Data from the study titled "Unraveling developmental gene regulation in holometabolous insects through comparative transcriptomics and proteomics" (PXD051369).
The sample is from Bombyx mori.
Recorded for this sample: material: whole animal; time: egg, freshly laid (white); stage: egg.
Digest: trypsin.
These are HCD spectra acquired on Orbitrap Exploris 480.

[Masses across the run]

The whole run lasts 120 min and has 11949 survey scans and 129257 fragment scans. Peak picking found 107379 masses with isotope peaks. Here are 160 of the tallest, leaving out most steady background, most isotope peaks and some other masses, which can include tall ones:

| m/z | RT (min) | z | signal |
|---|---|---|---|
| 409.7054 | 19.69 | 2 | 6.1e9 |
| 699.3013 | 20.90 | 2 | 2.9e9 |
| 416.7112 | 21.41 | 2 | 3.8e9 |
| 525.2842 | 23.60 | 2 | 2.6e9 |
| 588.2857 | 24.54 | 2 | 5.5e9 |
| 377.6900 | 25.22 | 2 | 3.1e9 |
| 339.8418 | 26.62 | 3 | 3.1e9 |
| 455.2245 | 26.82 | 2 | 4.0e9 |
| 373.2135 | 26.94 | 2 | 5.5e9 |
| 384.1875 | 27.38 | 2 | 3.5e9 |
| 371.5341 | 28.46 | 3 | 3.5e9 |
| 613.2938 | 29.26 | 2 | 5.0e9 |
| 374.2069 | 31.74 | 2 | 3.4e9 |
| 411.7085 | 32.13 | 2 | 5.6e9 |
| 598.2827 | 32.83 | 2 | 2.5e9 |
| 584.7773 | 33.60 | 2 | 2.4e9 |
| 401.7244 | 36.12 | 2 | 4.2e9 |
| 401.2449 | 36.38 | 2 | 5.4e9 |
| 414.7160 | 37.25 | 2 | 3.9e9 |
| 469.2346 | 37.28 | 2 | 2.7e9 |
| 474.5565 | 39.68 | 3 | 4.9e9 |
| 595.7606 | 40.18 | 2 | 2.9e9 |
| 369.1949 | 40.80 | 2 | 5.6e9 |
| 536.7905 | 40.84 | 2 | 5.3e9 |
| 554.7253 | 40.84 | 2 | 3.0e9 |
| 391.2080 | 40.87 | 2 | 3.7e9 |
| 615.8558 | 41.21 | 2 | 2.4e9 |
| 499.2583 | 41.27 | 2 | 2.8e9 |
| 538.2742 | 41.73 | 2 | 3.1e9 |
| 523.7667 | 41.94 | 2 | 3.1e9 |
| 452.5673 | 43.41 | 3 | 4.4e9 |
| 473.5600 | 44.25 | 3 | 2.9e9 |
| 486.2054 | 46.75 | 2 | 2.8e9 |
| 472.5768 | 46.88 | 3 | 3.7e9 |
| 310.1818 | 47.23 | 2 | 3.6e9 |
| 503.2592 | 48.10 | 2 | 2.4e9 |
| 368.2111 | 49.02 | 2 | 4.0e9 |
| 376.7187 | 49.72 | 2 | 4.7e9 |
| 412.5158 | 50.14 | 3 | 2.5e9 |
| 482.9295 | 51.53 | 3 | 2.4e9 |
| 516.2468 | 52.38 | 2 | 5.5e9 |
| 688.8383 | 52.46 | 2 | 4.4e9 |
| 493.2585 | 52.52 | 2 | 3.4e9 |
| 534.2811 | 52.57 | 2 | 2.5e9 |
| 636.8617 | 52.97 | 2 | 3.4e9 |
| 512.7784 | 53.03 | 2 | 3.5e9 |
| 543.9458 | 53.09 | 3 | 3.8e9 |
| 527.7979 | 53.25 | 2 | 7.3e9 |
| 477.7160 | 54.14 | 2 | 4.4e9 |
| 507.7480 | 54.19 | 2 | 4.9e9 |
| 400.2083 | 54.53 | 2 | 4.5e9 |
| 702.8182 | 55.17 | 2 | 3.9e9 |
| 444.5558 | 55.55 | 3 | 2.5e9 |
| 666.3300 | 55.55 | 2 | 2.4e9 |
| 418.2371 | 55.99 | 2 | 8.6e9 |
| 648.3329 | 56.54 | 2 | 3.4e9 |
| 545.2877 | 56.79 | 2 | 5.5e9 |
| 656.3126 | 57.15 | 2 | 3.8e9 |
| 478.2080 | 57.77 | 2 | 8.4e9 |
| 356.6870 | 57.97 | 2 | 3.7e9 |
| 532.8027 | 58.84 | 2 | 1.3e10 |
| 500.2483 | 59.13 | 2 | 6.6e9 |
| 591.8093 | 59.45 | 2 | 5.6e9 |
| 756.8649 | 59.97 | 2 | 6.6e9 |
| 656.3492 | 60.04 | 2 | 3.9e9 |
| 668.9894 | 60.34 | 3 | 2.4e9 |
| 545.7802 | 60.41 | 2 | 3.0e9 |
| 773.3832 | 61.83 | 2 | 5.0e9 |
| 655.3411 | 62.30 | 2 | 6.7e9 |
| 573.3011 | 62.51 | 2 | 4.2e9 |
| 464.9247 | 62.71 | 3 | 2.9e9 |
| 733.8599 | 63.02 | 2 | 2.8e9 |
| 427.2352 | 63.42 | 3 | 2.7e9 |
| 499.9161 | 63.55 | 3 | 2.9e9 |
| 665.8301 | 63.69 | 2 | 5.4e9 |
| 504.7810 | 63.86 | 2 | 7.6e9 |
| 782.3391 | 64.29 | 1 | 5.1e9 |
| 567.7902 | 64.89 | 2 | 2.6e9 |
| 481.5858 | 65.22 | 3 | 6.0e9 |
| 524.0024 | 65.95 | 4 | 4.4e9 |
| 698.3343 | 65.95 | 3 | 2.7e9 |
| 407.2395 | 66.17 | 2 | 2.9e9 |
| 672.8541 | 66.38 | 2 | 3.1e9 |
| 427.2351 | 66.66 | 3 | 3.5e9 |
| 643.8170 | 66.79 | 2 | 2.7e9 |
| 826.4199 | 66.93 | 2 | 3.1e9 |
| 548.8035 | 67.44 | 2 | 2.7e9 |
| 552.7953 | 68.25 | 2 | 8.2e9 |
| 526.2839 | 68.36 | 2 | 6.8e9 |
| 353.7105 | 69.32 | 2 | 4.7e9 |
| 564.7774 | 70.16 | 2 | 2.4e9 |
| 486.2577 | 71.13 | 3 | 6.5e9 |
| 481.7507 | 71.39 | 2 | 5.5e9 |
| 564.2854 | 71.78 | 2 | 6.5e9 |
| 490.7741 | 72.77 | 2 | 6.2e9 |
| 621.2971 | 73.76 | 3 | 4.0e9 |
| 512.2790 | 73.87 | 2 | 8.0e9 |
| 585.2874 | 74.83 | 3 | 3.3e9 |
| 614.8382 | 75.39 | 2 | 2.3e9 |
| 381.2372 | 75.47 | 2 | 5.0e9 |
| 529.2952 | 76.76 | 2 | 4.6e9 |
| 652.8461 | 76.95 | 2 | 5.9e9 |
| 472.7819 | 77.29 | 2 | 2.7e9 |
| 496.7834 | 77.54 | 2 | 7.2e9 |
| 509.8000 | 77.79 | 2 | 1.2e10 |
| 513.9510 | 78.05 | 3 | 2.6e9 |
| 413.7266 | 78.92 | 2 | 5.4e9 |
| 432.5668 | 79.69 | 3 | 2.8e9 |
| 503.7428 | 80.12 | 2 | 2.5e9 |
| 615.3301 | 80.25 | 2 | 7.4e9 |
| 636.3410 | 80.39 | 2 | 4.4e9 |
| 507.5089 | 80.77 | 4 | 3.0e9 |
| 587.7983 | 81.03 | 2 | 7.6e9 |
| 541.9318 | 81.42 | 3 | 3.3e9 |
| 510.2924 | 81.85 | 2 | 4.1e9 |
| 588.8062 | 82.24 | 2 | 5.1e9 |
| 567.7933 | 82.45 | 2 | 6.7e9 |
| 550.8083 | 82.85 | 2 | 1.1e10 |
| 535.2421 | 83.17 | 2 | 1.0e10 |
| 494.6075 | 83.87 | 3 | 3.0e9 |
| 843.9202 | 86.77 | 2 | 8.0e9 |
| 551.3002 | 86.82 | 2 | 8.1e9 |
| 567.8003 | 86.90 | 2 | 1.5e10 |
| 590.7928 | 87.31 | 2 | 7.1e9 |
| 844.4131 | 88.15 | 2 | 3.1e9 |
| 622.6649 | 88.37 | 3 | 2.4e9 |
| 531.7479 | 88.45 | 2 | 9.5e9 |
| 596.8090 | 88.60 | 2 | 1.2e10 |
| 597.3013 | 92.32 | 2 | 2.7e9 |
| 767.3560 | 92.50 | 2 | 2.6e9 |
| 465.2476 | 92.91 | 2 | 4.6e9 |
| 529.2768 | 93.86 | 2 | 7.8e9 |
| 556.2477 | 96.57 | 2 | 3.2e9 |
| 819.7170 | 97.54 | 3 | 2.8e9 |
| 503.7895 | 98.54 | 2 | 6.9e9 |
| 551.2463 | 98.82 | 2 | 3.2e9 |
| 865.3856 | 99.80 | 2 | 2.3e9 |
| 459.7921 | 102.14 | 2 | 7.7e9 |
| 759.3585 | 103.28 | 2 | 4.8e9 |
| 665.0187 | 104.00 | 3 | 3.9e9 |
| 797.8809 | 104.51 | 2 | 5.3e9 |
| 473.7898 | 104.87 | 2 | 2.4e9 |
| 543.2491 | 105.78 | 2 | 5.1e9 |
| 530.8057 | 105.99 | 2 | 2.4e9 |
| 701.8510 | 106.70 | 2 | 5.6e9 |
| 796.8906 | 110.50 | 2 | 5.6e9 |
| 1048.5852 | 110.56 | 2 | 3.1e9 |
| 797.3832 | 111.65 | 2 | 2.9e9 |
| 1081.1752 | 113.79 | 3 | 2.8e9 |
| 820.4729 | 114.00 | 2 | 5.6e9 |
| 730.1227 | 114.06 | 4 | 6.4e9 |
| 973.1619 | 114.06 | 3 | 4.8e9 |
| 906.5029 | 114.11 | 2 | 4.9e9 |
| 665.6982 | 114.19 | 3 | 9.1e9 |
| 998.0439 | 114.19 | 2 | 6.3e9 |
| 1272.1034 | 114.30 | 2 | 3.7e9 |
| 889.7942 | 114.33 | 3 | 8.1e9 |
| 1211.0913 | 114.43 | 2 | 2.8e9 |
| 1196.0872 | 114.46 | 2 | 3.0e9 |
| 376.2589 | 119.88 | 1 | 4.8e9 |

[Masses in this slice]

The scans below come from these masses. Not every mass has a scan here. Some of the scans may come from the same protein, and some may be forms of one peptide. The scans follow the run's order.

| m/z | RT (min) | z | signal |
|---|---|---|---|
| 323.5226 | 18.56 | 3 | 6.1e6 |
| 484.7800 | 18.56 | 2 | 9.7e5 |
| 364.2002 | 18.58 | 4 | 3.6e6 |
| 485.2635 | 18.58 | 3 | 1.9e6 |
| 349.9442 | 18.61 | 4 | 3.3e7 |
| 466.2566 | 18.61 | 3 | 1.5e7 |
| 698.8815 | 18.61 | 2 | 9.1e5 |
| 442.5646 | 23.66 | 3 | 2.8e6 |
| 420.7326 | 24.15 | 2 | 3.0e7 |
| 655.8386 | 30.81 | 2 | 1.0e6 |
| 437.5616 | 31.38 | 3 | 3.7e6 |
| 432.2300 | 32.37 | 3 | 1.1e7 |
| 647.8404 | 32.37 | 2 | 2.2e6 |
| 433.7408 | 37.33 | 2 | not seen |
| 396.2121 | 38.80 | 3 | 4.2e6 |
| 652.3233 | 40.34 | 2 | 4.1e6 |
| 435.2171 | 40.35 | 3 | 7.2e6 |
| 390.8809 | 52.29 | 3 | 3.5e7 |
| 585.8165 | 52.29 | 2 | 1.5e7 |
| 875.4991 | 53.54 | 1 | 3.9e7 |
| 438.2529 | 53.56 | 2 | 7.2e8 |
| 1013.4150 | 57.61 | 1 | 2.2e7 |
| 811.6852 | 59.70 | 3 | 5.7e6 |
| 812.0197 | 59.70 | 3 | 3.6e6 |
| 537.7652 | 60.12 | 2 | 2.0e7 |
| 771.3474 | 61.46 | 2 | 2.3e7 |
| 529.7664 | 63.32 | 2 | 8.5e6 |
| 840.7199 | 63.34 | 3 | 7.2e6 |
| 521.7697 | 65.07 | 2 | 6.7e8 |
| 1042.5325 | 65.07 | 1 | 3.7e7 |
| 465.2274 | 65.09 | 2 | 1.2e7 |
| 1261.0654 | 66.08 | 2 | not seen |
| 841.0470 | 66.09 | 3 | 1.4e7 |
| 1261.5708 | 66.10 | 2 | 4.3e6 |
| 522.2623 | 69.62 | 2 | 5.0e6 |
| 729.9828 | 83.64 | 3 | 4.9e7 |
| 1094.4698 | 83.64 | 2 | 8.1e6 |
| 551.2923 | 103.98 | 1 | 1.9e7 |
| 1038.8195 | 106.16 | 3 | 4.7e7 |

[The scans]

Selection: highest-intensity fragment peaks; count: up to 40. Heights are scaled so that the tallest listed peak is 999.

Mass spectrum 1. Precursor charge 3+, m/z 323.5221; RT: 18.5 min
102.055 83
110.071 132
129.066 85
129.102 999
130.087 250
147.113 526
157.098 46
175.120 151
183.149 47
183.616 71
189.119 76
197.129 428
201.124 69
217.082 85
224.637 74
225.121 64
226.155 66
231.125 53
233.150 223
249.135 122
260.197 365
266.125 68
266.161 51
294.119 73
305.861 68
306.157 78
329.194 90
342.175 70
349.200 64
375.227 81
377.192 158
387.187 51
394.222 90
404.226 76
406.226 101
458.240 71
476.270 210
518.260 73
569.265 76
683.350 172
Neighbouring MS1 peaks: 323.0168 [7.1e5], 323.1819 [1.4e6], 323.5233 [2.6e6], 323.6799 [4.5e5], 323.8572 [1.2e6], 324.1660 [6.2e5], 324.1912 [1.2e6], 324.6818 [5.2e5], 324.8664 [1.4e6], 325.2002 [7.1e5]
Peptide call: KHGAVTDIK - confident, 99%
Source protein: Fibroinase (Q6T9Z7)
Assignments:
ion	m/z
y_1-H2O	129.102
y_1	147.113
y_2	260.197
y_1-NH3	130.087
y_4	476.270
b_4-NH3	377.192
imm. H	110.071
b_2-NH3	249.135
b_4	394.222
y_3	375.227
b_3-NH3	306.157
internal HGA	266.125
internal AVTD	387.187
b_2	266.161

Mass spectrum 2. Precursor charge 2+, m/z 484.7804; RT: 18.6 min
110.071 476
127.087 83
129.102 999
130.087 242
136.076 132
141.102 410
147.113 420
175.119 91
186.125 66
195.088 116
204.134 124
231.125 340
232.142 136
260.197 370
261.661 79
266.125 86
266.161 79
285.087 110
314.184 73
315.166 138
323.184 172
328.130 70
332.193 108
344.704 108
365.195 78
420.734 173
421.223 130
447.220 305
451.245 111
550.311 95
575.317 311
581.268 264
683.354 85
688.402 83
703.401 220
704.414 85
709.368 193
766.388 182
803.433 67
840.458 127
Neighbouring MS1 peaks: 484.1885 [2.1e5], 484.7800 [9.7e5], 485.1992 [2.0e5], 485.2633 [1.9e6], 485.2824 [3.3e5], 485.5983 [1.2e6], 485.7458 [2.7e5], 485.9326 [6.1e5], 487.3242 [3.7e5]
Same neutral mass as scan 1, in a different charge state and at about the same time. Recurring here: that scan's b_2, y_1 and y_2.
Peptide call: KHGAVTDIK - confident, 99%
Source protein: Fibroinase (Q6T9Z7)
Assignments:
ion	m/z
y_1-H2O	129.102
imm. H	110.071
y_1	147.113
y_2	260.197
y_1-NH3	130.087
y_7	703.401
b_7	709.368
y_8^2	420.734
b_3	323.184
y_8	840.458
internal HGA	266.125
b_2	266.161
internal HGAV	365.195

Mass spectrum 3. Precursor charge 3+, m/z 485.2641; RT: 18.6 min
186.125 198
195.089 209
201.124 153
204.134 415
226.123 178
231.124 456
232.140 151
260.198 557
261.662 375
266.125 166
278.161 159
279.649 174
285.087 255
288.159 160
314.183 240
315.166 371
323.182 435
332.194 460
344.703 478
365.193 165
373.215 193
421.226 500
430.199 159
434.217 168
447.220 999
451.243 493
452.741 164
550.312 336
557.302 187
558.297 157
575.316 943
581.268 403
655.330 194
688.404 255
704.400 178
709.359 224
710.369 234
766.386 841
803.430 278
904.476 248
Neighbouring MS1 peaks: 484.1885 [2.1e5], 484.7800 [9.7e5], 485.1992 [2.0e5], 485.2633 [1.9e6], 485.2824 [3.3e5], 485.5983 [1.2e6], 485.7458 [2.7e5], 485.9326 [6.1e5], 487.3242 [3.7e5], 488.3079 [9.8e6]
Peptide call: (cam)-KHGAVTDIKDQGK - possible, 45% or K(cam)HGAVTDIKDQGK - unlikely, 35% or KH(cam)GAVTDIKDQGK - unlikely, 5%
Too few site-determining ions to place the modification firmly.
Source protein: Fibroinase (Q6T9Z7)
Assignments, assuming the first:
ion	m/z
y_4	447.220
y_5	575.316
b_7	766.386
b_4	451.243
y_6^2	344.703
y_3	332.194
b_2	323.182
y_2	204.134
y_3-NH3	315.166
b_5	550.312
y_7	803.430
y_6	688.404
y_8	904.476
y_3-H2O	314.183
internal HG	195.089
b_1	186.125
y_5-H2O	557.302
b_4^2	226.123
y_5-NH3^2	279.649
b_4-NH3	434.217
internal HGA	266.125
internal HGAV	365.193
y_8^2	452.741
y_5^2	288.159
y_4-NH3	430.199
y_5-NH3	558.297
internal VT	201.124

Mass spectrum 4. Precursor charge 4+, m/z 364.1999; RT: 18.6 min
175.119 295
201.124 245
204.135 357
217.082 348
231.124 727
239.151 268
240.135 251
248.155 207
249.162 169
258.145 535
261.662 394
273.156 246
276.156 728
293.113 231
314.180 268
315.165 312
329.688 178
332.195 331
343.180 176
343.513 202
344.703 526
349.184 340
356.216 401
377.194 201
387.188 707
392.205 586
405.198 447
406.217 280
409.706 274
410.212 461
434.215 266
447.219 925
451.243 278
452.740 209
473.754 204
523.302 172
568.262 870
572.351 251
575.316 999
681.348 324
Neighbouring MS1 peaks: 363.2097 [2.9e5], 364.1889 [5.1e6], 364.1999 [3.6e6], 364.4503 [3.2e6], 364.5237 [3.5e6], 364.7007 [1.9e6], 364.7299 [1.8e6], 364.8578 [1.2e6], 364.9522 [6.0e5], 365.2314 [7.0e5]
Peptide call: K(cam)HGAVTDIKDQGK - possible, 40% or KH(cam)GAVTDIKDQGK - unlikely, 20% or (cam)-KHGAVTDIKDQGK - unlikely, 10%
Too few site-determining ions to place the modification firmly.
Source protein: Fibroinase (Q6T9Z7), if the peptide is right
Assignments, assuming the first:
ion	m/z
y_5	575.316
y_4	447.219
internal AVTD	387.188
y_6^2	344.703
y_2	204.135
y_3	332.195
y_3-NH3	315.165
b_4	451.243
b_4-NH3	434.215
y_8^2	452.740

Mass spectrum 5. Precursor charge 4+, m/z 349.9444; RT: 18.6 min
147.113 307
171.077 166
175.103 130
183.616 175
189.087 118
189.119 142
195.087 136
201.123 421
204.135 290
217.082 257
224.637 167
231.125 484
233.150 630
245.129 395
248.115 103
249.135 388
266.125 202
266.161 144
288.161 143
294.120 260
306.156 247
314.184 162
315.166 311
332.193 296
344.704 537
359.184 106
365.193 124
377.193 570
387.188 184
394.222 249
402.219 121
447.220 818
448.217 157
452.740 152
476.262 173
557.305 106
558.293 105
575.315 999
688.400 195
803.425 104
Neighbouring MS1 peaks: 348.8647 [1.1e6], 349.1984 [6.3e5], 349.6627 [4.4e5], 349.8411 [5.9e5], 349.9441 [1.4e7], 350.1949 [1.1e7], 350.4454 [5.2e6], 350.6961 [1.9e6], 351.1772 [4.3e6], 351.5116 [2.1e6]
Relative to scan 2, the neutral mass is about 428.20 Da heavier. Recurring here: scan 2's b_2 and y_1. Shifted by that mass: scan 2's y_2 to 688.400 (y_6 here).
Peptide call: KHGAVTDIKDQGK - confident, 99%
Source protein: Fibroinase (Q6T9Z7)
Assignments:
ion	m/z
y_5	575.315
y_4	447.220
b_4-NH3	377.193
y_6^2	344.704
internal VT	201.123
b_2-NH3	249.135
y_3-NH3	315.166
y_1	147.113
y_3	332.193
y_2	204.135
internal TD	217.082
b_4	394.222
b_3-NH3	306.156
internal HGA	266.125
y_6	688.400
internal AVTD	387.188
b_5-NH3	476.262
y_3-H2O	314.184
y_8^2	452.740
b_2	266.161
y_5^2	288.161
internal HG	195.087
internal HGAV	365.193
y_7^2	402.219
internal TD-CO	189.087
y_5-H2O	557.305
y_5-NH3	558.293
y_7	803.425

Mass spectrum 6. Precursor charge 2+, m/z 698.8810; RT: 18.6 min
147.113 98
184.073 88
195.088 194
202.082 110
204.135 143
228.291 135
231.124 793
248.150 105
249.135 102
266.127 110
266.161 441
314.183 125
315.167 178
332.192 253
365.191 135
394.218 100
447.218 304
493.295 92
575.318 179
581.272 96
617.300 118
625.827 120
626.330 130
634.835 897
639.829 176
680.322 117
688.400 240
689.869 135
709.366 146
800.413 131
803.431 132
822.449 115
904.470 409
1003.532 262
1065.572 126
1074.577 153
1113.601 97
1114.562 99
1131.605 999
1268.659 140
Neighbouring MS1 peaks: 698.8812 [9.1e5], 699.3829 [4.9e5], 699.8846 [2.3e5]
Same neutral mass as scan 5, at another charge and at about the same time. Shared peaks include scan 5's b_4, y_1, y_2, y_3, y_4, y_5, y_6 and y_7.
Peptide call: KHGAVTDIKDQGK - confident, 99%
Source protein: Fibroinase (Q6T9Z7)
Assignments:
ion	m/z
y_11	1131.605
y_12^2	634.835
b_2	266.161
y_8	904.470
y_4	447.218
y_9	1003.532
y_3	332.192
y_6	688.400
internal HG	195.088
y_5	575.318
y_3-NH3	315.167
y_10	1074.577
b_7	709.366
y_2	204.135
y_12	1268.659
p-H2O^2	689.869
internal HGAV	365.191
y_7	803.431
y_12-NH3^2	626.330
b_10	1065.572
y_3-H2O	314.183
b_12^2	625.827
b_8	822.449
internal HGA	266.127
b_2-H2O	248.150
b_2-NH3	249.135
b_4	394.218
y_11-NH3	1114.562
y_1	147.113
y_11-H2O	1113.601
b_5	493.295

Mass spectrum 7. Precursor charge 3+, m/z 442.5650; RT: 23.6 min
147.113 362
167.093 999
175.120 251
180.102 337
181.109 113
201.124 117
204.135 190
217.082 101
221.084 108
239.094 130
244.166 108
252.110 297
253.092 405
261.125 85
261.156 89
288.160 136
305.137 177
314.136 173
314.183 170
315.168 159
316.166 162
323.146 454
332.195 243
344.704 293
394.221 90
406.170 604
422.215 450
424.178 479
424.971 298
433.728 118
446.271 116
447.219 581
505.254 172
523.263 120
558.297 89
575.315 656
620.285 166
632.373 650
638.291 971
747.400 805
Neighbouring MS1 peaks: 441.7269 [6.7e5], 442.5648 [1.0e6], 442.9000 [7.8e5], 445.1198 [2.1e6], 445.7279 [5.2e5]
Relative to scan 6, the neutral mass is about 71.07 Da lighter. The peaks in common include scan 6's y_1, y_2, y_3, y_4 and y_5. Shifted by that mass: scan 6's b_4 to 323.146 (b_3 here), b_5 to 422.215 (b_4 here), b_7 to 638.291 (b_6 here).
Peptide call: H(cam)GAVTDIKDQGK - possible, 60% or (cam)-HGAVTDIKDQGK - unlikely, 10%
Too few site-determining ions to place the modification firmly.
Source protein: Fibroinase (Q6T9Z7), if the peptide is right
Assignments, assuming the first:
ion	m/z
a_1	167.093
b_6	638.291
y_5	575.315
y_4	447.219
b_3	323.146
b_4	422.215
y_1	147.113
b_2	252.110
y_6^2	344.704
y_3	332.195
y_2	204.135
b_3-H2O	305.137
b_5-H2O	505.254
y_3-H2O	314.183
b_6-H2O	620.285
y_3-NH3	315.168
y_5^2	288.160
b_5	523.263
internal VT	201.124
internal TD	217.082
a_4	394.221

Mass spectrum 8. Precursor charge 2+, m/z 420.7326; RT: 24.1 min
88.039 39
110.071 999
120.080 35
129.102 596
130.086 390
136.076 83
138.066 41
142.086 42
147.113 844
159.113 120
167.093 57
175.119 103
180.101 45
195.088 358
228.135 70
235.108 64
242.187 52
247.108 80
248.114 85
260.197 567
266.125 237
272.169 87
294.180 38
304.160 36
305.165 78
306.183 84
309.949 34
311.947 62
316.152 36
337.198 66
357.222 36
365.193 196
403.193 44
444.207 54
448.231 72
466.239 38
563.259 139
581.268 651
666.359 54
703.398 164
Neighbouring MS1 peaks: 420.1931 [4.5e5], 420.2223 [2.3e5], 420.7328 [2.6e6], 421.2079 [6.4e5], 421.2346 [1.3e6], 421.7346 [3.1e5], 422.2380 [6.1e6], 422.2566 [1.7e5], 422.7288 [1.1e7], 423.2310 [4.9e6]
Relative to scan 1, this peptide measures about 128.09 Da lighter. The peaks in common include scan 1's y_1 and y_2. Shifted by that mass: scan 1's b_4 to 266.125 (b_3 here).
Peptide call: HGAVTDIK - confident, 99%
Source protein: Fibroinase (Q6T9Z7)
Assignments:
ion	m/z
imm. H	110.071
y_1	147.113
b_6	581.268
y_1-H2O	129.102
y_2	260.197
y_1-NH3	130.086
b_2	195.088
b_3	266.125
b_4	365.193
y_7	703.398
b_6-H2O	563.259
b_3-H2O	248.114
b_5-H2O	448.231
internal GAV	228.135
a_4	337.198
a_2	167.093
y_2-H2O	242.187
imm. D	88.039
b_5	466.239
internal VTD	316.152

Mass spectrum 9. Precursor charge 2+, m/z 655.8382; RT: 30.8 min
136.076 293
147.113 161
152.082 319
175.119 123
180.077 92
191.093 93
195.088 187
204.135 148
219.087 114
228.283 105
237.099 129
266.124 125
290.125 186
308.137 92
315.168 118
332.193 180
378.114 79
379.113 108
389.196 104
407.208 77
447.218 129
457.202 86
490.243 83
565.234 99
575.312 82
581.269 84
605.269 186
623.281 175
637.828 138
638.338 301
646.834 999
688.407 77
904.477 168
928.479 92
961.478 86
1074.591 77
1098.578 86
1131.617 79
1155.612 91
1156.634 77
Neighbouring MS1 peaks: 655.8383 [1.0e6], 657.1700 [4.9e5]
Relative to scan 6, the neutral mass is about 86.09 Da lighter. The peaks in common include that scan's y_2, y_3, y_4, y_5, y_6, y_8, y_10 and y_11. Moved by the same mass: scan 6's b_2 to 180.077 (b_1 here), b_4 to 308.137 (b_3 here), b_5 to 407.208 (b_4 here), b_7 to 623.281 (b_6 here).
Peptide call: (ac)-HGAVTDIKDQGK - likely, 80%
Source protein: Fibroinase (Q6T9Z7), if the peptide is right
Assignments:
ion	m/z
p-H2O^2	646.834
a_1	152.082
b_6-H2O	605.269
b_3-H2O	290.125
y_3	332.193
b_6	623.281
y_8	904.477
y_1	147.113
y_2	204.135
b_2	237.099
y_4	447.218
y_3-NH3	315.168
b_2-H2O	219.087
b_4-H2O	389.196
b_3	308.137
b_1	180.077
b_9-H2O	961.478
b_9^2	490.243
y_5	575.312
y_11	1131.617
b_4	407.208
y_6	688.407
y_10	1074.591

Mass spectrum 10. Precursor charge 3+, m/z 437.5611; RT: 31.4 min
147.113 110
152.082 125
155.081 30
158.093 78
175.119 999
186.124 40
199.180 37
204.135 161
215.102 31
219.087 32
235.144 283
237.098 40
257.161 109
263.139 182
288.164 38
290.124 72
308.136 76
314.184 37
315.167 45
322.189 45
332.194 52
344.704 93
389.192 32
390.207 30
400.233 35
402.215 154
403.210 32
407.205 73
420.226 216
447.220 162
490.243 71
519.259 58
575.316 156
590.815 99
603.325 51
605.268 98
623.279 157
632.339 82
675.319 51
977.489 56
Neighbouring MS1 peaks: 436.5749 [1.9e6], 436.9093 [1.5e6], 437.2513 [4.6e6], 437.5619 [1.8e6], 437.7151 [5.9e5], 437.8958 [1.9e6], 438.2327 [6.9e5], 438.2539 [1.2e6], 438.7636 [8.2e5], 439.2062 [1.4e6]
Compared with scan 6, the neutral mass is about 86.09 Da lighter. The peaks in common include scan 6's y_1, y_2, y_3, y_4 and y_5. Shifted by that mass: that scan's b_4 to 308.136 (b_3 here), b_5 to 407.205 (b_4 here), b_7 to 623.279 (b_6 here).
Peptide call: (ac)-HGAVTDIKDQGK - probable, 85%
Source protein: Fibroinase (Q6T9Z7)
Assignments:
ion	m/z
y_4	447.220
y_2	204.135
b_6	623.279
y_5	575.316
y_7^2	402.215
a_1	152.082
y_1	147.113
b_6-H2O	605.268
y_6^2	344.704
b_3	308.136
b_4	407.205
b_3-H2O	290.124
b_9^2	490.243
y_3	332.194
y_3-NH3	315.167
y_2-H2O	186.124
b_2	237.098
y_5^2	288.164
y_3-H2O	314.184
b_4-H2O	389.192
b_2-H2O	219.087

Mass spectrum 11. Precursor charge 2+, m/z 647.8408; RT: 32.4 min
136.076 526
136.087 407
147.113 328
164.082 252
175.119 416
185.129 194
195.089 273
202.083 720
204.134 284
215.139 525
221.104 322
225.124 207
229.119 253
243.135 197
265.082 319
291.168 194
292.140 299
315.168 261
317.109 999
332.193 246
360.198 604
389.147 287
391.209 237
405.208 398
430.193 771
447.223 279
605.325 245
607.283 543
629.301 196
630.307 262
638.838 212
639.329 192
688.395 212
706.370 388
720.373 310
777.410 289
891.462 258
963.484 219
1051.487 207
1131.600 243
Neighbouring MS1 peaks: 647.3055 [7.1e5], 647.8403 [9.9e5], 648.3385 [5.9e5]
Relative to scan 10, this peptide measures about 15.99 Da lighter. The peaks in common include scan 10's y_1, y_2, y_3 and y_4. Moved by the same mass: scan 10's b_2 to 221.104, b_3 to 292.140, b_4 to 391.209, b_6 to 607.283.
Peptide call: (+26)-HGAVTDIKDQGK - probable, 85%
Source protein: Fibroinase (Q6T9Z7)
Assignments:
ion	m/z
y_4-NH3	430.193
b_6	607.283
a_1	136.087
y_1	147.113
b_2	221.104
b_7	720.373
b_3	292.140
y_2	204.134
y_4	447.223
y_3-NH3	315.168
internal DI	229.119
b_1	164.082
y_3	332.193
y_11	1131.600
b_4	391.209
b_9	963.484
p-H2O^2	638.838
y_6	688.395
p-NH3^2	639.329

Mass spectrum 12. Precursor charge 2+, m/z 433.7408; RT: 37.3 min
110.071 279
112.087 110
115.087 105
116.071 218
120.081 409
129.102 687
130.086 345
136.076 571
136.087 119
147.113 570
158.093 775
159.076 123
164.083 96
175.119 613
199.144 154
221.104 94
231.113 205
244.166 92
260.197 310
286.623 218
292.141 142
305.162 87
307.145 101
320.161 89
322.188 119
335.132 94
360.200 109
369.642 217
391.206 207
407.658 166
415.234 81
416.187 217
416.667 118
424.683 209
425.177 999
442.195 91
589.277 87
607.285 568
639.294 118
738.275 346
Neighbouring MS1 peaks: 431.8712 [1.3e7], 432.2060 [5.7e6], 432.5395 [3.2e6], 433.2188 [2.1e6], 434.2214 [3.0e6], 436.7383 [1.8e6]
Compared with scan 8, this peptide measures about 26.02 Da heavier. Shared peaks include scan 8's y_1 and y_2. Moved by the same mass: scan 8's b_2 to 221.104, b_3 to 292.141, b_4 to 391.206, b_6 to 607.285.
Peptide call: (+26)-HGAVTDIK - probable, 85%
Source protein: Fibroinase (Q6T9Z7)
Assignments:
ion	m/z
y_1-H2O	129.102
y_1	147.113
b_6	607.285
y_1-NH3	130.086
y_2	260.197
imm. H	110.071
b_4	391.206
b_3	292.141
a_1	136.087
b_1	164.083
b_2	221.104
b_6-H2O	589.277

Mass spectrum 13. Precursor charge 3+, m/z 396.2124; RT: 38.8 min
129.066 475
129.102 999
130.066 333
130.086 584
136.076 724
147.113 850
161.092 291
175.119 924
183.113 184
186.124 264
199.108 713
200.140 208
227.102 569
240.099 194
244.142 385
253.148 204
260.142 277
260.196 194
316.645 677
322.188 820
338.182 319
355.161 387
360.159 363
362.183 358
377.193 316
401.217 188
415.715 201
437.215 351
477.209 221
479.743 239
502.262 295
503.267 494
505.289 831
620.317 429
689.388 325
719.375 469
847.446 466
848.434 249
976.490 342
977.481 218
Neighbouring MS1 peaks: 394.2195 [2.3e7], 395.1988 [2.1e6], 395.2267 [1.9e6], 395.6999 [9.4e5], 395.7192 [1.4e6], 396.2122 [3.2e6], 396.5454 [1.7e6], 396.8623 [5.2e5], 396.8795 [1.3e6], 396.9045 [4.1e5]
Peptide call: LPEQVDW(ox)RK - likely, 75%
Source protein: Fibroinase (Q6T9Z7), if the peptide is right
Assignments:
ion	m/z
y_1-H2O	129.102
y_1	147.113
y_3	505.289
y_1-NH3	130.086
y_6	847.446
y_4	620.317
internal PEQ	355.161
y_7	976.490
y_7-H2O^2	479.743
y_3^2	253.148
y_6-NH3^2	415.715

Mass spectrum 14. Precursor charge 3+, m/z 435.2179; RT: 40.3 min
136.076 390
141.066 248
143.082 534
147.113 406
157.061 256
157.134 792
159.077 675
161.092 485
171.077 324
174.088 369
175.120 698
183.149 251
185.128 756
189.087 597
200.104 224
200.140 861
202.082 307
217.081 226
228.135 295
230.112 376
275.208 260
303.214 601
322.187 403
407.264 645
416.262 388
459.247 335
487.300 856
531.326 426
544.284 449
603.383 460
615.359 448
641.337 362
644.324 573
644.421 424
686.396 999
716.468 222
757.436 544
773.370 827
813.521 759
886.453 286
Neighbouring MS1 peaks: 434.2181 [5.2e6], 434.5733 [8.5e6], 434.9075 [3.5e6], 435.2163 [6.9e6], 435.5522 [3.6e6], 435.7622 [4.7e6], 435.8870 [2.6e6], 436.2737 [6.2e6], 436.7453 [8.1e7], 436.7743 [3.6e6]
Peptide call: STTGALEGQHFR - confident, 99%
Source protein: Fibroinase (Q6T9Z7)
Assignments:
ion	m/z
y_6	773.370
y_1	175.120
b_2	189.087
y_5	644.324
a_2	161.092
y_2	322.187
internal TGA	230.112
y_3	459.247
b_2-H2O	171.077
y_7	886.453

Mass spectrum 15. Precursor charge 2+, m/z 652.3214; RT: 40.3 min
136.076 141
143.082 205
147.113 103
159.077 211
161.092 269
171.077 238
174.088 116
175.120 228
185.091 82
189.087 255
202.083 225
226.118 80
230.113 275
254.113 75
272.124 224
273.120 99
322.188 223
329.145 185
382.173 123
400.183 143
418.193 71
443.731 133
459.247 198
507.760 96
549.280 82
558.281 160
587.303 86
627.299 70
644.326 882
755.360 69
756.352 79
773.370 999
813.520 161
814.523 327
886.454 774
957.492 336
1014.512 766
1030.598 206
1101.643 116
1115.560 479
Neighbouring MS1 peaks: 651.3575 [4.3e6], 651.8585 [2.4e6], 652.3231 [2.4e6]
The same neutral mass as scan 14, in a different charge state and at about the same time. The peaks in common include that scan's b_2, y_1, y_2, y_3, y_5, y_6 and y_7.
Peptide call: STTGALEGQHFR - confident, 99%
Source protein: Fibroinase (Q6T9Z7)
Assignments:
ion	m/z
y_6	773.370
y_5	644.326
y_7	886.454
y_9	1014.512
y_10	1115.560
y_8	957.492
internal TGA	230.113
a_2	161.092
b_2	189.087
b_2-H2O	171.077
y_1	175.120
b_3-H2O	272.124
y_2	322.188
internal TG	159.077
y_3	459.247
b_4-H2O	329.145
y_10^2	558.281
b_5-H2O	400.183
y_7^2	443.731
y_9^2	507.760
y_4	587.303
y_10-H2O^2	549.280
b_5	418.193
y_5-NH3	627.299
y_6-H2O	755.360

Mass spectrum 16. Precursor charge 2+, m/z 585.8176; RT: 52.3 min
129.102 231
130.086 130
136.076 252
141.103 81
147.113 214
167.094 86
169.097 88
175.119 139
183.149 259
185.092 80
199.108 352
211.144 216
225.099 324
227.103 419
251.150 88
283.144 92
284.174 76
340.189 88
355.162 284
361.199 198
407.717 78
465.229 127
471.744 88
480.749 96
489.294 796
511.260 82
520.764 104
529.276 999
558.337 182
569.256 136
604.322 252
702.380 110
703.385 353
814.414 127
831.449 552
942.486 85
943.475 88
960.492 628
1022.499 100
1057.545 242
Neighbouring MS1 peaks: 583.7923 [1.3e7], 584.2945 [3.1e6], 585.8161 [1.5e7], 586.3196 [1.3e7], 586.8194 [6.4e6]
Peptide call: LPEQVDWRK - confident, 99%
Source protein: Fibroinase (Q6T9Z7)
Assignments:
ion	m/z
y_8^2	529.276
y_3	489.294
y_7	960.492
y_6	831.449
internal PE	227.103
y_5	703.385
internal PE-CO	199.108
internal PEQ	355.162
a_2	183.149
y_4	604.322
y_8	1057.545
y_1-H2O	129.102
b_2	211.144
y_1	147.113
internal PEQVD	569.256
y_1-NH3	130.086
y_8-NH3^2	520.764
y_7^2	480.749
b_3	340.189
y_7-H2O^2	471.744
y_7-H2O	942.486
y_6-NH3^2	407.717

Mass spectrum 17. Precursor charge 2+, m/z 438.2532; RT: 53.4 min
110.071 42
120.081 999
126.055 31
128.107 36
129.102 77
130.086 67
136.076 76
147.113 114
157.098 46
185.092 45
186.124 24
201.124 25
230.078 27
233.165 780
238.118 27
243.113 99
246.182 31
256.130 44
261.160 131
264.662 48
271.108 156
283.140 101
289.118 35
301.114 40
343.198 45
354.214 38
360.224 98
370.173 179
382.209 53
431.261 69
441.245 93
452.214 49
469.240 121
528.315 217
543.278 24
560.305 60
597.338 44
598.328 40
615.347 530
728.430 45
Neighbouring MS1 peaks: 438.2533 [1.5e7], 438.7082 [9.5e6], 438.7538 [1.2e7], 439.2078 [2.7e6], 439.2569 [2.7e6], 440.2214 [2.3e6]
Peptide call: FISPANVK - confident, 99%
Source protein: Fibroinase (Q6T9Z7)
Assignments:
ion	m/z
imm. F	120.081
a_2	233.165
y_6	615.347
y_5	528.315
internal SPAN	370.173
b_2	261.160
y_1	147.113
internal PAN	283.140
y_3	360.224
y_1-H2O	129.102
y_4	431.261
y_1-NH3	130.086
internal PANV	382.209
y_5^2	264.662
internal SP-CO	157.098
internal SP	185.092
y_7	728.430
y_3-NH3	343.198
internal SPA	256.130
y_6-H2O	597.338
y_2	246.182
internal SPA-H2O	238.118
internal IS	201.124

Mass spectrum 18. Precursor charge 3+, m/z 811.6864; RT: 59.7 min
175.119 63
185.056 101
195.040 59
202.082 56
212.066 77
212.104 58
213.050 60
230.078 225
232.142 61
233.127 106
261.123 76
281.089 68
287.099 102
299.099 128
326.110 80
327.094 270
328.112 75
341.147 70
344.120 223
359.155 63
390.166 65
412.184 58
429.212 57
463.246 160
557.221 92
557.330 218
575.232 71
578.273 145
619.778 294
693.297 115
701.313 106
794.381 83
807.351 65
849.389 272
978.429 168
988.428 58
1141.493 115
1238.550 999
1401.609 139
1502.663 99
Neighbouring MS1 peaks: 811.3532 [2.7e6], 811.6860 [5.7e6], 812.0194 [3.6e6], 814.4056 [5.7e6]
Peptide call: DNGGIDTEQTYPYEGVDDKC(cam)R isolated at M+1 - confident, 99%
Source protein: Fibroinase (Q6T9Z7)
Assignments:
ion	m/z
y_10	1238.550
y_10^2	619.778
y_7	849.389
b_4-NH3	327.094
b_2	230.078
b_4	344.120
y_8	978.429
y_3	463.246
y_4	578.273
y_11	1401.609
y_9	1141.493
y_5	693.297
y_11^2	701.313
internal YP-CO	233.127
b_3	287.099
y_12	1502.663
b_4-H2O	326.110
b_2-H2O	212.066
internal YP	261.123
internal TEQ-H2O	341.147
internal PYE	390.166
y_13-NH3^2	807.351
y_1	175.119
internal TEQ	359.155
b_2-NH3	213.050
y_16^2	988.428
a_2	202.082

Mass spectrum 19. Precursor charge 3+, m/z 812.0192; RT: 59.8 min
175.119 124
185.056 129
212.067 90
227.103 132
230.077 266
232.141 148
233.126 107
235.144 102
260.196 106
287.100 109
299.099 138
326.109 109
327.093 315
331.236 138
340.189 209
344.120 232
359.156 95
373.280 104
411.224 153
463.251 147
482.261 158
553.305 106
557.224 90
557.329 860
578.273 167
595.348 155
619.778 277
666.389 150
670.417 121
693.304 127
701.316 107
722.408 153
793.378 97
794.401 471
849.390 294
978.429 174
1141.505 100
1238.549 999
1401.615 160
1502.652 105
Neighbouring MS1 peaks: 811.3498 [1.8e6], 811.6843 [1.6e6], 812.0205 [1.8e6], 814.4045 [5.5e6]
Peptide call: DNGGIDTEQTYPYEGVDDKC(cam)R isolated at M+2 - confident, 99%
Source protein: Fibroinase (Q6T9Z7)
Assignments:
ion	m/z
y_10	1238.549
b_4-NH3	327.093
y_7	849.390
y_10^2	619.778
b_2	230.077
b_4	344.120
y_8	978.429
y_4	578.273
y_11	1401.615
y_3	463.251
y_5	693.304
y_1	175.119
b_4-H2O	326.109
b_3	287.100
y_11^2	701.316
y_12	1502.652
y_9	1141.505
internal TEQ	359.156
b_2-H2O	212.067

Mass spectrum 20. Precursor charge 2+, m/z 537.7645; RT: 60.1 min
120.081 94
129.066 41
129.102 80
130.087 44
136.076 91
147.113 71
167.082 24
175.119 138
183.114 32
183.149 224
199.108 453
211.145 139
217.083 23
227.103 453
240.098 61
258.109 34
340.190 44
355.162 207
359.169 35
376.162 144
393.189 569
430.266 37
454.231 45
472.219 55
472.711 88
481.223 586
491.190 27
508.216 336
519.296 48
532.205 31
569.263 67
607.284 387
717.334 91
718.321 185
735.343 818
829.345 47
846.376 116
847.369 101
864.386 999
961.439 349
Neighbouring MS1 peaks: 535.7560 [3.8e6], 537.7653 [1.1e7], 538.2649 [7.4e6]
Compared with scan 16, the neutral mass is about 96.11 Da lighter. The peaks in common include scan 16's b_2 and b_3. Shifted by that mass: that scan's y_3 to 393.189 (y_2 here), y_4 to 508.216 (y_3 here), y_5 to 607.284 (y_4 here), y_6 to 735.343 (y_5 here), y_7 to 864.386 (y_6 here).
Peptide call: LPEQVDW(diox)R - probable, 90%
Source protein: Fibroinase (Q6T9Z7)
Assignments:
ion	m/z
y_6	864.386
y_5	735.343
y_7^2	481.223
y_2	393.189
internal PE	227.103
internal PE-CO	199.108
y_4	607.284
y_7	961.439
y_3	508.216
a_2	183.149
internal PEQ	355.162
y_5-NH3	718.321
y_2-NH3	376.162
b_2	211.145
y_1	175.119
y_6-H2O	846.376
y_5-H2O	717.334
y_7-NH3^2	472.711
internal EQ-H2O	240.098
y_7-H2O^2	472.219
internal PEQV	454.231
b_3	340.190
y_5-H2O^2	359.169
internal EQ	258.109
y_3-NH3	491.190

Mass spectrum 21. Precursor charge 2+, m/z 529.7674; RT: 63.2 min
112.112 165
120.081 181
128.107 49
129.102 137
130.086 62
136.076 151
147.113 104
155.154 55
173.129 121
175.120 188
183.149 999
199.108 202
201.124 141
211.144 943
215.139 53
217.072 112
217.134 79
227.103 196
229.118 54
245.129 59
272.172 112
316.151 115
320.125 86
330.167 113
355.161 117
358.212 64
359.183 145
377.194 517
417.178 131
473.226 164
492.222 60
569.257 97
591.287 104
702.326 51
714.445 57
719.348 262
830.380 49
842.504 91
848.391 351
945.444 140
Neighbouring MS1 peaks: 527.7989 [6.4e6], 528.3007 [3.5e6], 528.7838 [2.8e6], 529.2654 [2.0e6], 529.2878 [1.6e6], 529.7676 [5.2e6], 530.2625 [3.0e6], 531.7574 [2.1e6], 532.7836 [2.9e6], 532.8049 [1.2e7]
Relative to scan 20, the neutral mass is about 15.99 Da lighter. The peaks in common include that scan's b_2 and y_1. Moved by the same mass: scan 20's y_2 to 377.194, y_3 to 492.222, y_4 to 591.287, y_5 to 719.348, y_6 to 848.391.
Peptide call: LPEQVDW(ox)R - probable, 90%
Source protein: Fibroinase (Q6T9Z7)
Assignments:
ion	m/z
a_2	183.149
b_2	211.144
y_2	377.194
y_6	848.391
y_5	719.348
internal PE-CO	199.108
internal PE	227.103
y_1	175.120
y_7^2	473.226
y_2-H2O	359.183
y_7	945.444
internal VDW(ox)	417.178
internal PEQ	355.161
y_4	591.287
internal PEQVD	569.257
y_3	492.222
y_5-NH3	702.326
y_6-H2O	830.380

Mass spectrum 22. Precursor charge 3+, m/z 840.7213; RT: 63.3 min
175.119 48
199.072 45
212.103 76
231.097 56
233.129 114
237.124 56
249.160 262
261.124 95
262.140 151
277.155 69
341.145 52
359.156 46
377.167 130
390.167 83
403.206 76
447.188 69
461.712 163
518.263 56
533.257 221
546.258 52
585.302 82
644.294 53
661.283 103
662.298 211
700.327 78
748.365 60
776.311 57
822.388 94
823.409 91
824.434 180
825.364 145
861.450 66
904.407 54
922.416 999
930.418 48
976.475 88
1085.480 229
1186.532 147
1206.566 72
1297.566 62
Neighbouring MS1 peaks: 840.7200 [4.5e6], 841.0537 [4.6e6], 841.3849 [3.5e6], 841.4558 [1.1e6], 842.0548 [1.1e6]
Peptide call: YIKDNGGIDTEQTYPYEGVDDK - confident, 99%
Source protein: Fibroinase (Q6T9Z7)
Assignments:
ion	m/z
y_8	922.416
a_2	249.160
y_9	1085.480
y_5	533.257
y_6	662.298
y_8^2	461.712
y_2	262.140
y_10	1186.532
y_7	825.364
y_3	377.167
internal YP-CO	233.129
internal PYEGVD	661.283
internal YP	261.124
b_9	976.475
internal PYE	390.167
b_11	1206.566
b_2	277.155
internal PYEG	447.188
b_8	861.450
y_11-NH3	1297.566
b_7	748.365
internal TE	231.097
y_8-H2O	904.407
y_6-H2O	644.294
internal PYEGV	546.258
y_3-H2O	359.156

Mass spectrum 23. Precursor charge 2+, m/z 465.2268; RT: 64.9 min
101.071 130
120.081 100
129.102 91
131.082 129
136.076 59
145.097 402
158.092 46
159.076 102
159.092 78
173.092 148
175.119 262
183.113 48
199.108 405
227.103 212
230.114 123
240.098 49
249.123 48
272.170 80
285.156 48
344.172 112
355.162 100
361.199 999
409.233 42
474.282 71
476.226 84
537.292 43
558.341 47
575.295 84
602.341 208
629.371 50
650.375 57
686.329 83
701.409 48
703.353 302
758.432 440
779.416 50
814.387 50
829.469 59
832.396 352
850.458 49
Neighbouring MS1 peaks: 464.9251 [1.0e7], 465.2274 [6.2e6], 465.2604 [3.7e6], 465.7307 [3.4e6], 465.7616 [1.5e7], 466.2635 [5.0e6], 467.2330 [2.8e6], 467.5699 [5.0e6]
Peptide call: PEQVDWR - confident, 99%
Source protein: Fibroinase (Q6T9Z7)
Assignments:
ion	m/z
y_2	361.199
a_2	199.108
y_6	832.396
y_5	703.353
y_1	175.119
b_2	227.103
imm. Q	101.071
y_2-NH3	344.172
b_3	355.162
y_4	575.295
y_3	476.226
y_5-NH3	686.329
imm. W	159.092
y_6-H2O	814.387
y_1-NH3	158.092

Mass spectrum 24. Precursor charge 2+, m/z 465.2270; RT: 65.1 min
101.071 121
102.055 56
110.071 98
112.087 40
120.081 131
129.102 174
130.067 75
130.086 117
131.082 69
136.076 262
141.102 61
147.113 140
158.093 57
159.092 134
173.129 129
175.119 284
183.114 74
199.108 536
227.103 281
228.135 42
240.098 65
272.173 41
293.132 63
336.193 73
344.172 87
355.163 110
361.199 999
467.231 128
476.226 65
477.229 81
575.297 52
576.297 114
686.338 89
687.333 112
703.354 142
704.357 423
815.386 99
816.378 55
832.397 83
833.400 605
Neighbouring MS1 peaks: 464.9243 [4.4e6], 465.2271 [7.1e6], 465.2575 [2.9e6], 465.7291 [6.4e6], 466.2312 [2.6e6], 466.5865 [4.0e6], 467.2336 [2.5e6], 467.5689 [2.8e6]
The same precursor as scan 23 and at about the same time. Recurring here: that scan's b_2, b_3, y_1, y_2, y_3, y_4, y_5 and y_6.
Peptide call: PEQVDWR - confident, 99%
Source protein: Fibroinase (Q6T9Z7)
Assignments:
ion	m/z
y_2	361.199
a_2	199.108
y_1	175.119
b_2	227.103
y_5	703.354
imm. W	159.092
imm. Q	101.071
b_3	355.163
y_2-NH3	344.172
y_6	832.397
y_3	476.226
y_1-NH3	158.093
imm. E	102.055
y_4	575.297
internal QV	228.135
imm. R-NH3	112.087

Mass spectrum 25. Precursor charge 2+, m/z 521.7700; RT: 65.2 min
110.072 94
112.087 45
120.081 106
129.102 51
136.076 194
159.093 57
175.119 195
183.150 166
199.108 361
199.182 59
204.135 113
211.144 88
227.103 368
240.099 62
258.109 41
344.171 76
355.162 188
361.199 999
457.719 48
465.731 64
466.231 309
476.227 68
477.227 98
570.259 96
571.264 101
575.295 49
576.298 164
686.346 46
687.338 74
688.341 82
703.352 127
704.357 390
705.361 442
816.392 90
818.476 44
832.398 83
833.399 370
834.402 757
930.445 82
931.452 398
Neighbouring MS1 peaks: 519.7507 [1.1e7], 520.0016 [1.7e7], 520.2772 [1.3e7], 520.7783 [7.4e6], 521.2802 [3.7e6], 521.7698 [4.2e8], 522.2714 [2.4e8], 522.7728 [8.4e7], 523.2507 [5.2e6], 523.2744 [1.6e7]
Relative to scan 21, the neutral mass is about 15.99 Da lighter. Recurring here: that scan's b_2 and y_1. Shifted by that mass: scan 21's y_2 to 361.199, y_3 to 476.227, y_4 to 575.295, y_5 to 703.352, y_6 to 832.398.
Peptide call: LPEQVDWR - confident, 99%
Source protein: Fibroinase (Q6T9Z7)
Assignments:
ion	m/z
y_2	361.199
y_1	175.119
internal PEQ	355.162
a_2	183.150
y_5	703.352
b_2	211.144
y_6	832.398
y_2-NH3	344.171
y_3	476.227
imm. W	159.093
y_4	575.295
imm. R-NH3	112.087

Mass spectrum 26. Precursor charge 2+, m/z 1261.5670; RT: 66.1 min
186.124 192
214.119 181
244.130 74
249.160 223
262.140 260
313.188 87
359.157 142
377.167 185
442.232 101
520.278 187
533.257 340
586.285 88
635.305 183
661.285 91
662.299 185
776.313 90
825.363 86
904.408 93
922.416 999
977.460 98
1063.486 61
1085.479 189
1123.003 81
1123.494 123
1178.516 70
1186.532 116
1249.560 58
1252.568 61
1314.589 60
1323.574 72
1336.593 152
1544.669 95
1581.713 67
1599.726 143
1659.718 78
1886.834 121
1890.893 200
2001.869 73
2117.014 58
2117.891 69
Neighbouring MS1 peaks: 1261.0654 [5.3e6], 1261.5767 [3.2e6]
Peptide call: YIKDN(deam)GGIDTEQTYPYEGVDDK isolated at M+1 - probable, 90%
Source protein: Fibroinase (Q6T9Z7)
Assignments:
ion	m/z
y_8	922.416
y_5	533.257
y_2	262.140
a_2	249.160
y_9	1085.479
b_4	520.278
y_6	662.299
y_3	377.167
b_5	635.305
b_14	1599.726
y_3-H2O	359.157
y_17	1886.834
y_10	1186.532
b_9	977.460
y_13	1544.669
y_8-H2O	904.408
internal PYEGVD	661.285
y_7	825.363
y_20^2	1123.003
y_14	1659.718
y_2-H2O	244.130
y_18	2001.869
b_14-H2O	1581.713
y_11	1314.589

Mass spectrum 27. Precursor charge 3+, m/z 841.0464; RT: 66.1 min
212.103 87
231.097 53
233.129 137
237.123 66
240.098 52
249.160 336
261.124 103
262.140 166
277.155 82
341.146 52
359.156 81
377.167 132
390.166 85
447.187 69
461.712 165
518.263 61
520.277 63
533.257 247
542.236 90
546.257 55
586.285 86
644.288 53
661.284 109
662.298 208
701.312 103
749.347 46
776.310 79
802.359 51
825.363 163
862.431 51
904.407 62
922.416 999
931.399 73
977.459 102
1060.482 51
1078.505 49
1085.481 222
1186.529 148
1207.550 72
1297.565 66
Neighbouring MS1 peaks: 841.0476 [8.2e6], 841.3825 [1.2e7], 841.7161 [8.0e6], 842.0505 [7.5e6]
Compared with scan 22, the neutral mass is about 0.98 Da heavier. Shared peaks include scan 22's y_3, y_5, y_6, y_7, y_8, y_8^2, y_9 and y_10. Shifted by that mass: scan 22's b_7 to 749.347, b_8 to 862.431, b_9 to 977.459, b_11 to 1207.550.
Peptide call: YIKDN(deam)GGIDTEQTYPYEGVDDK - probable, 95%
Source protein: Fibroinase (Q6T9Z7)
Assignments:
ion	m/z
y_8	922.416
a_2	249.160
y_5	533.257
y_9	1085.481
y_6	662.298
y_2	262.140
y_8^2	461.712
y_7	825.363
y_10	1186.529
internal YP-CO	233.129
y_3	377.167
internal PYEGVD	661.284
internal YP	261.124
b_9	977.459
internal PYE	390.166
b_2	277.155
y_3-H2O	359.156
b_11	1207.550
internal PYEG	447.187
y_11-NH3	1297.565
b_4	520.277
y_8-H2O	904.407
internal PYEGV	546.257
y_6-H2O	644.288
internal TE	231.097
b_8	862.431
b_10	1078.505
b_7	749.347

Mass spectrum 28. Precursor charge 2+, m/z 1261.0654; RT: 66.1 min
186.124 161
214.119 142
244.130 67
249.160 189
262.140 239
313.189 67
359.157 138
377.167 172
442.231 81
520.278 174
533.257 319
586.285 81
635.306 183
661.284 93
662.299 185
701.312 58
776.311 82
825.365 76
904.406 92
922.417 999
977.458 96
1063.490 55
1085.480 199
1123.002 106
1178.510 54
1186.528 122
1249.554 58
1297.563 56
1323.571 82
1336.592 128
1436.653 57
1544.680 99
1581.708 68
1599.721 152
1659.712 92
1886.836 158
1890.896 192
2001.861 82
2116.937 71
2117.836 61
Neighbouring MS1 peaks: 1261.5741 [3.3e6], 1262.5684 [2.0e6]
Same neutral mass as scan 27, in a different charge state and at about the same time. Shared peaks include scan 27's y_2, y_3, y_5, y_6, y_7, y_8, y_9 and y_10.
Peptide call: YIKDN(deam)GGIDTEQTYPYEGVDDK - confident, 99%
Source protein: Fibroinase (Q6T9Z7)
Assignments:
ion	m/z
y_8	922.417
y_5	533.257
y_2	262.140
y_9	1085.480
a_2	249.160
y_6	662.299
b_5	635.306
b_4	520.278
y_3	377.167
y_17	1886.836
b_14	1599.721
y_3-H2O	359.157
y_10	1186.528
y_20^2	1123.002
y_13	1544.680
b_9	977.458
internal PYEGVD	661.284
y_14	1659.712
y_8-H2O	904.406
y_18	2001.861
y_7	825.365
b_14-H2O	1581.708
y_2-H2O	244.130
b_13	1436.653
y_11-NH3	1297.563

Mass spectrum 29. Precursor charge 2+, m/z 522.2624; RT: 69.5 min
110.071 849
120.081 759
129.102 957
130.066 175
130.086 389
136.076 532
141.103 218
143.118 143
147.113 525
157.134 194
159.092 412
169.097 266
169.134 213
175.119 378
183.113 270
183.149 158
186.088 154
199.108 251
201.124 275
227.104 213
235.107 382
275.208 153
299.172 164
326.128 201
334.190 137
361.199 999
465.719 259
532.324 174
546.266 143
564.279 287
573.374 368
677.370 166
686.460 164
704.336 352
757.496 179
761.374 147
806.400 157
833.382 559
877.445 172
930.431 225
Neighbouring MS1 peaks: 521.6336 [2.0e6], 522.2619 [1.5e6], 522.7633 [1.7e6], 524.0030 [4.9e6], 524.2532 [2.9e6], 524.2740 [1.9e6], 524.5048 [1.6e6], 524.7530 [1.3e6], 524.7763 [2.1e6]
Compared with scan 25, this peptide measures about 0.98 Da heavier. Shared peaks include that scan's y_1 and y_2. Moved by the same mass: that scan's y_5 to 704.336, y_6 to 833.382.
Peptide call: LPEQ(deam)VDWR - probable, 95%
Source protein: Fibroinase (Q6T9Z7)
Assignments:
ion	m/z
y_2	361.199
y_6	833.382
imm. W	159.092
y_1	175.119
y_5	704.336
y_7^2	465.719
y_7	930.431
a_2	183.149

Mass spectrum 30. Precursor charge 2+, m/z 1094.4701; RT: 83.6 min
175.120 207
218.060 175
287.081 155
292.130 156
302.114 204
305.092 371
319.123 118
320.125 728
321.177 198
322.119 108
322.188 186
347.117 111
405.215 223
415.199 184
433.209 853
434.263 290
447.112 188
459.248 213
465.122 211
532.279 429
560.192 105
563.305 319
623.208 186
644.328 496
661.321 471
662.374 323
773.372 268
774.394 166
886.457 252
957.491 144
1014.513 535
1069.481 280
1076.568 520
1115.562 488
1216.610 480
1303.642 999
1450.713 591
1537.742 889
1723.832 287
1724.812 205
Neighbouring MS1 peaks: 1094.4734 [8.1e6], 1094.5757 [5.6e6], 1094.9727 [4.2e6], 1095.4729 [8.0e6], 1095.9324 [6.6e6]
Compared with scan 14, this peptide measures about 884.29 Da heavier. Recurring here: that scan's y_1, y_2, y_3, y_5, y_6 and y_7.
Peptide call: C(cam)GSC(cam)WSFSTTGALEGQHFR - confident, 99%
Source protein: Fibroinase (Q6T9Z7)
Assignments:
ion	m/z
y_12	1303.642
y_14	1537.742
y_13	1450.713
y_9	1014.513
y_5	644.328
y_10	1115.562
y_11	1216.610
b_3	305.092
y_15	1723.832
y_6	773.372
y_7	886.457
y_3	459.248
b_4	465.122
y_1	175.120
b_4-H2O	447.112
y_2	322.188
b_2	218.060
b_3-H2O	287.081
y_8	957.491
internal C(cam)W-CO	319.123
internal C(cam)W	347.117

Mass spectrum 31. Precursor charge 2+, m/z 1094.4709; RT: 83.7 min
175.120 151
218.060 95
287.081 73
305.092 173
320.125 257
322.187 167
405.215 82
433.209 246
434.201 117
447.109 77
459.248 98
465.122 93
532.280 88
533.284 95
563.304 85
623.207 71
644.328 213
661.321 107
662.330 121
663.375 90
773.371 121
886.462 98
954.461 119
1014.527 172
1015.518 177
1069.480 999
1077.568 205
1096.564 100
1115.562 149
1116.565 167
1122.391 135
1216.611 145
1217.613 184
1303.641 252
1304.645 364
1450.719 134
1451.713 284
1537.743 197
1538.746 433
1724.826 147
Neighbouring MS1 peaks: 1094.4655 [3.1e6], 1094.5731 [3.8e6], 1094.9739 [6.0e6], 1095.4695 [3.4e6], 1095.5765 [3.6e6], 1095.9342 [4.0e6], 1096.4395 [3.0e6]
The same precursor as scan 30 and at about the same time. Shared peaks include scan 30's y_5, y_6, y_7, y_10, y_11, y_12, y_13 and y_14.
Peptide call: C(cam)GSC(cam)WSFSTTGALEGQHFR - confident, 99%
Source protein: Fibroinase (Q6T9Z7)
Assignments:
ion	m/z
y_12 iso1	1304.645
y_12	1303.641
y_5	644.328
y_14	1537.743
y_11 iso1	1217.613
b_3	305.092
y_10 iso1	1116.565
y_2	322.187
y_1	175.120
y_10	1115.562
y_11	1216.611
y_13	1450.719
y_6	773.371
y_3	459.248
y_7	886.462
b_2	218.060
b_4	465.122
b_4-H2O	447.109
b_3-H2O	287.081

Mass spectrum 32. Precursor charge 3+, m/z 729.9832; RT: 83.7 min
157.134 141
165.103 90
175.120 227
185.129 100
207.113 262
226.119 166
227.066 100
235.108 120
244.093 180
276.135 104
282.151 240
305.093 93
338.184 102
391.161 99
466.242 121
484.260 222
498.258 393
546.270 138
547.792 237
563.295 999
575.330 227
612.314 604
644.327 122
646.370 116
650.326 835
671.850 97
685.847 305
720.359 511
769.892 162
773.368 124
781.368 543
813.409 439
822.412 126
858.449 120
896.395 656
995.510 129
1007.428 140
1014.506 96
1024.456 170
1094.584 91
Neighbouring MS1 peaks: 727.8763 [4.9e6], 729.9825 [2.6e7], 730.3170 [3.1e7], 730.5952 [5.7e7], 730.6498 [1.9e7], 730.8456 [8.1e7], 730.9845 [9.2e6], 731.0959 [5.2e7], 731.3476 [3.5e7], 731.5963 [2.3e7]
Same neutral mass as scan 31, at another charge and at about the same time. Shared peaks include that scan's b_3, y_1, y_5 and y_6.
Peptide call: C(cam)GSC(cam)WSFSTTGALEGQHFR - probable, 90%
Source protein: Fibroinase (Q6T9Z7)
Assignments:
ion	m/z
y_1	175.120
b_18^2	1007.428
y_6	773.368
y_5	644.327
y_9	1014.506
b_3	305.093

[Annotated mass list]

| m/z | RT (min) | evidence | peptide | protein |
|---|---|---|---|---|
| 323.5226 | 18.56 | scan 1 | KHGAVTDIK | Fibroinase (Q6T9Z7) |
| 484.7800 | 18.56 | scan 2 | KHGAVTDIK | Fibroinase (Q6T9Z7) |
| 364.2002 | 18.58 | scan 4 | K(cam)HGAVTDIKDQGK (only a guess) | Fibroinase (Q6T9Z7), if the peptide is right |
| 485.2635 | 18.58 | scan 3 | (cam)-KHGAVTDIKDQGK (site uncertain) | Fibroinase (Q6T9Z7) |
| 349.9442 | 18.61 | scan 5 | KHGAVTDIKDQGK | Fibroinase (Q6T9Z7) |
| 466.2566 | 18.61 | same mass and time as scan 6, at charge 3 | KHGAVTDIKDQGK | Fibroinase (Q6T9Z7) |
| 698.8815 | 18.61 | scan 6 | KHGAVTDIKDQGK | Fibroinase (Q6T9Z7) |
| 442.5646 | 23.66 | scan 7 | H(cam)GAVTDIKDQGK (uncertain) | Fibroinase (Q6T9Z7), if the peptide is right |
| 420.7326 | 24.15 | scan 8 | HGAVTDIK | Fibroinase (Q6T9Z7) |
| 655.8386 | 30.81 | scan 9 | (ac)-HGAVTDIKDQGK (uncertain) | Fibroinase (Q6T9Z7), if the peptide is right |
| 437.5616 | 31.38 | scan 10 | (ac)-HGAVTDIKDQGK | Fibroinase (Q6T9Z7) |
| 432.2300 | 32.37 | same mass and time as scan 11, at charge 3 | (+26)-HGAVTDIKDQGK | Fibroinase (Q6T9Z7) |
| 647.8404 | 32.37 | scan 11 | (+26)-HGAVTDIKDQGK | Fibroinase (Q6T9Z7) |
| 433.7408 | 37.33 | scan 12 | (+26)-HGAVTDIK | Fibroinase (Q6T9Z7) |
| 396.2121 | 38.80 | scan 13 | LPEQVDW(ox)RK (uncertain) | Fibroinase (Q6T9Z7), if the peptide is right |
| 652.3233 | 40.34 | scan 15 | STTGALEGQHFR | Fibroinase (Q6T9Z7) |
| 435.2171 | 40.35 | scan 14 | STTGALEGQHFR | Fibroinase (Q6T9Z7) |
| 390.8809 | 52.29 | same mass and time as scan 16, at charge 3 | LPEQVDWRK | Fibroinase (Q6T9Z7) |
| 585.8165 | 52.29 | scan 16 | LPEQVDWRK | Fibroinase (Q6T9Z7) |
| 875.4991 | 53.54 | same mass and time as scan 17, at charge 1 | FISPANVK | Fibroinase (Q6T9Z7) |
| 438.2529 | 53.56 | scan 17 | FISPANVK | Fibroinase (Q6T9Z7) |
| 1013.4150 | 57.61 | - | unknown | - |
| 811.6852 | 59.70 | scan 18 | DNGGIDTEQTYPYEGVDDKC(cam)R isolated at M+1 | Fibroinase (Q6T9Z7) |
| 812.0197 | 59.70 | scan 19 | DNGGIDTEQTYPYEGVDDKC(cam)R isolated at M+2 | Fibroinase (Q6T9Z7) |
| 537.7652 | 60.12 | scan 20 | LPEQVDW(diox)R | Fibroinase (Q6T9Z7) |
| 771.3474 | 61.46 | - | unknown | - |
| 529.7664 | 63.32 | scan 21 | LPEQVDW(ox)R | Fibroinase (Q6T9Z7) |
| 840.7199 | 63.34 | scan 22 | YIKDNGGIDTEQTYPYEGVDDK | Fibroinase (Q6T9Z7) |
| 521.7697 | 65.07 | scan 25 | LPEQVDWR | Fibroinase (Q6T9Z7) |
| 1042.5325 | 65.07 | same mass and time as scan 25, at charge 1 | LPEQVDWR | Fibroinase (Q6T9Z7) |
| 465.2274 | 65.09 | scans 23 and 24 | PEQVDWR | Fibroinase (Q6T9Z7) |
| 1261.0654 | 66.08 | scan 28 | YIKDN(deam)GGIDTEQTYPYEGVDDK | Fibroinase (Q6T9Z7) |
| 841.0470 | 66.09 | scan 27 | YIKDN(deam)GGIDTEQTYPYEGVDDK | Fibroinase (Q6T9Z7) |
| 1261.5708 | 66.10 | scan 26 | YIKDN(deam)GGIDTEQTYPYEGVDDK isolated at M+1 | Fibroinase (Q6T9Z7) |
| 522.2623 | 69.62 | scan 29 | LPEQ(deam)VDWR | Fibroinase (Q6T9Z7) |
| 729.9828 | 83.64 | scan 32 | C(cam)GSC(cam)WSFSTTGALEGQHFR | Fibroinase (Q6T9Z7) |
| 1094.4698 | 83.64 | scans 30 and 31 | C(cam)GSC(cam)WSFSTTGALEGQHFR | Fibroinase (Q6T9Z7) |
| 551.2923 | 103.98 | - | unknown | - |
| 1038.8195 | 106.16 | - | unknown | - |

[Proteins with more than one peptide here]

- Scans 1, 2, 3, 5, 6, 8, 10, 11, 12, 14, 15, 16, 17, 18, 19, 20, 21, 22, 23, 24, 25, 26, 27, 28, 29, 30, 31 and 32: 12 peptides of Fibroinase (Q6T9Z7). These scans cover residues 116-163 and 199-222 of its 341 residues. Scans 4, 7, 9 and 13 may belong here too.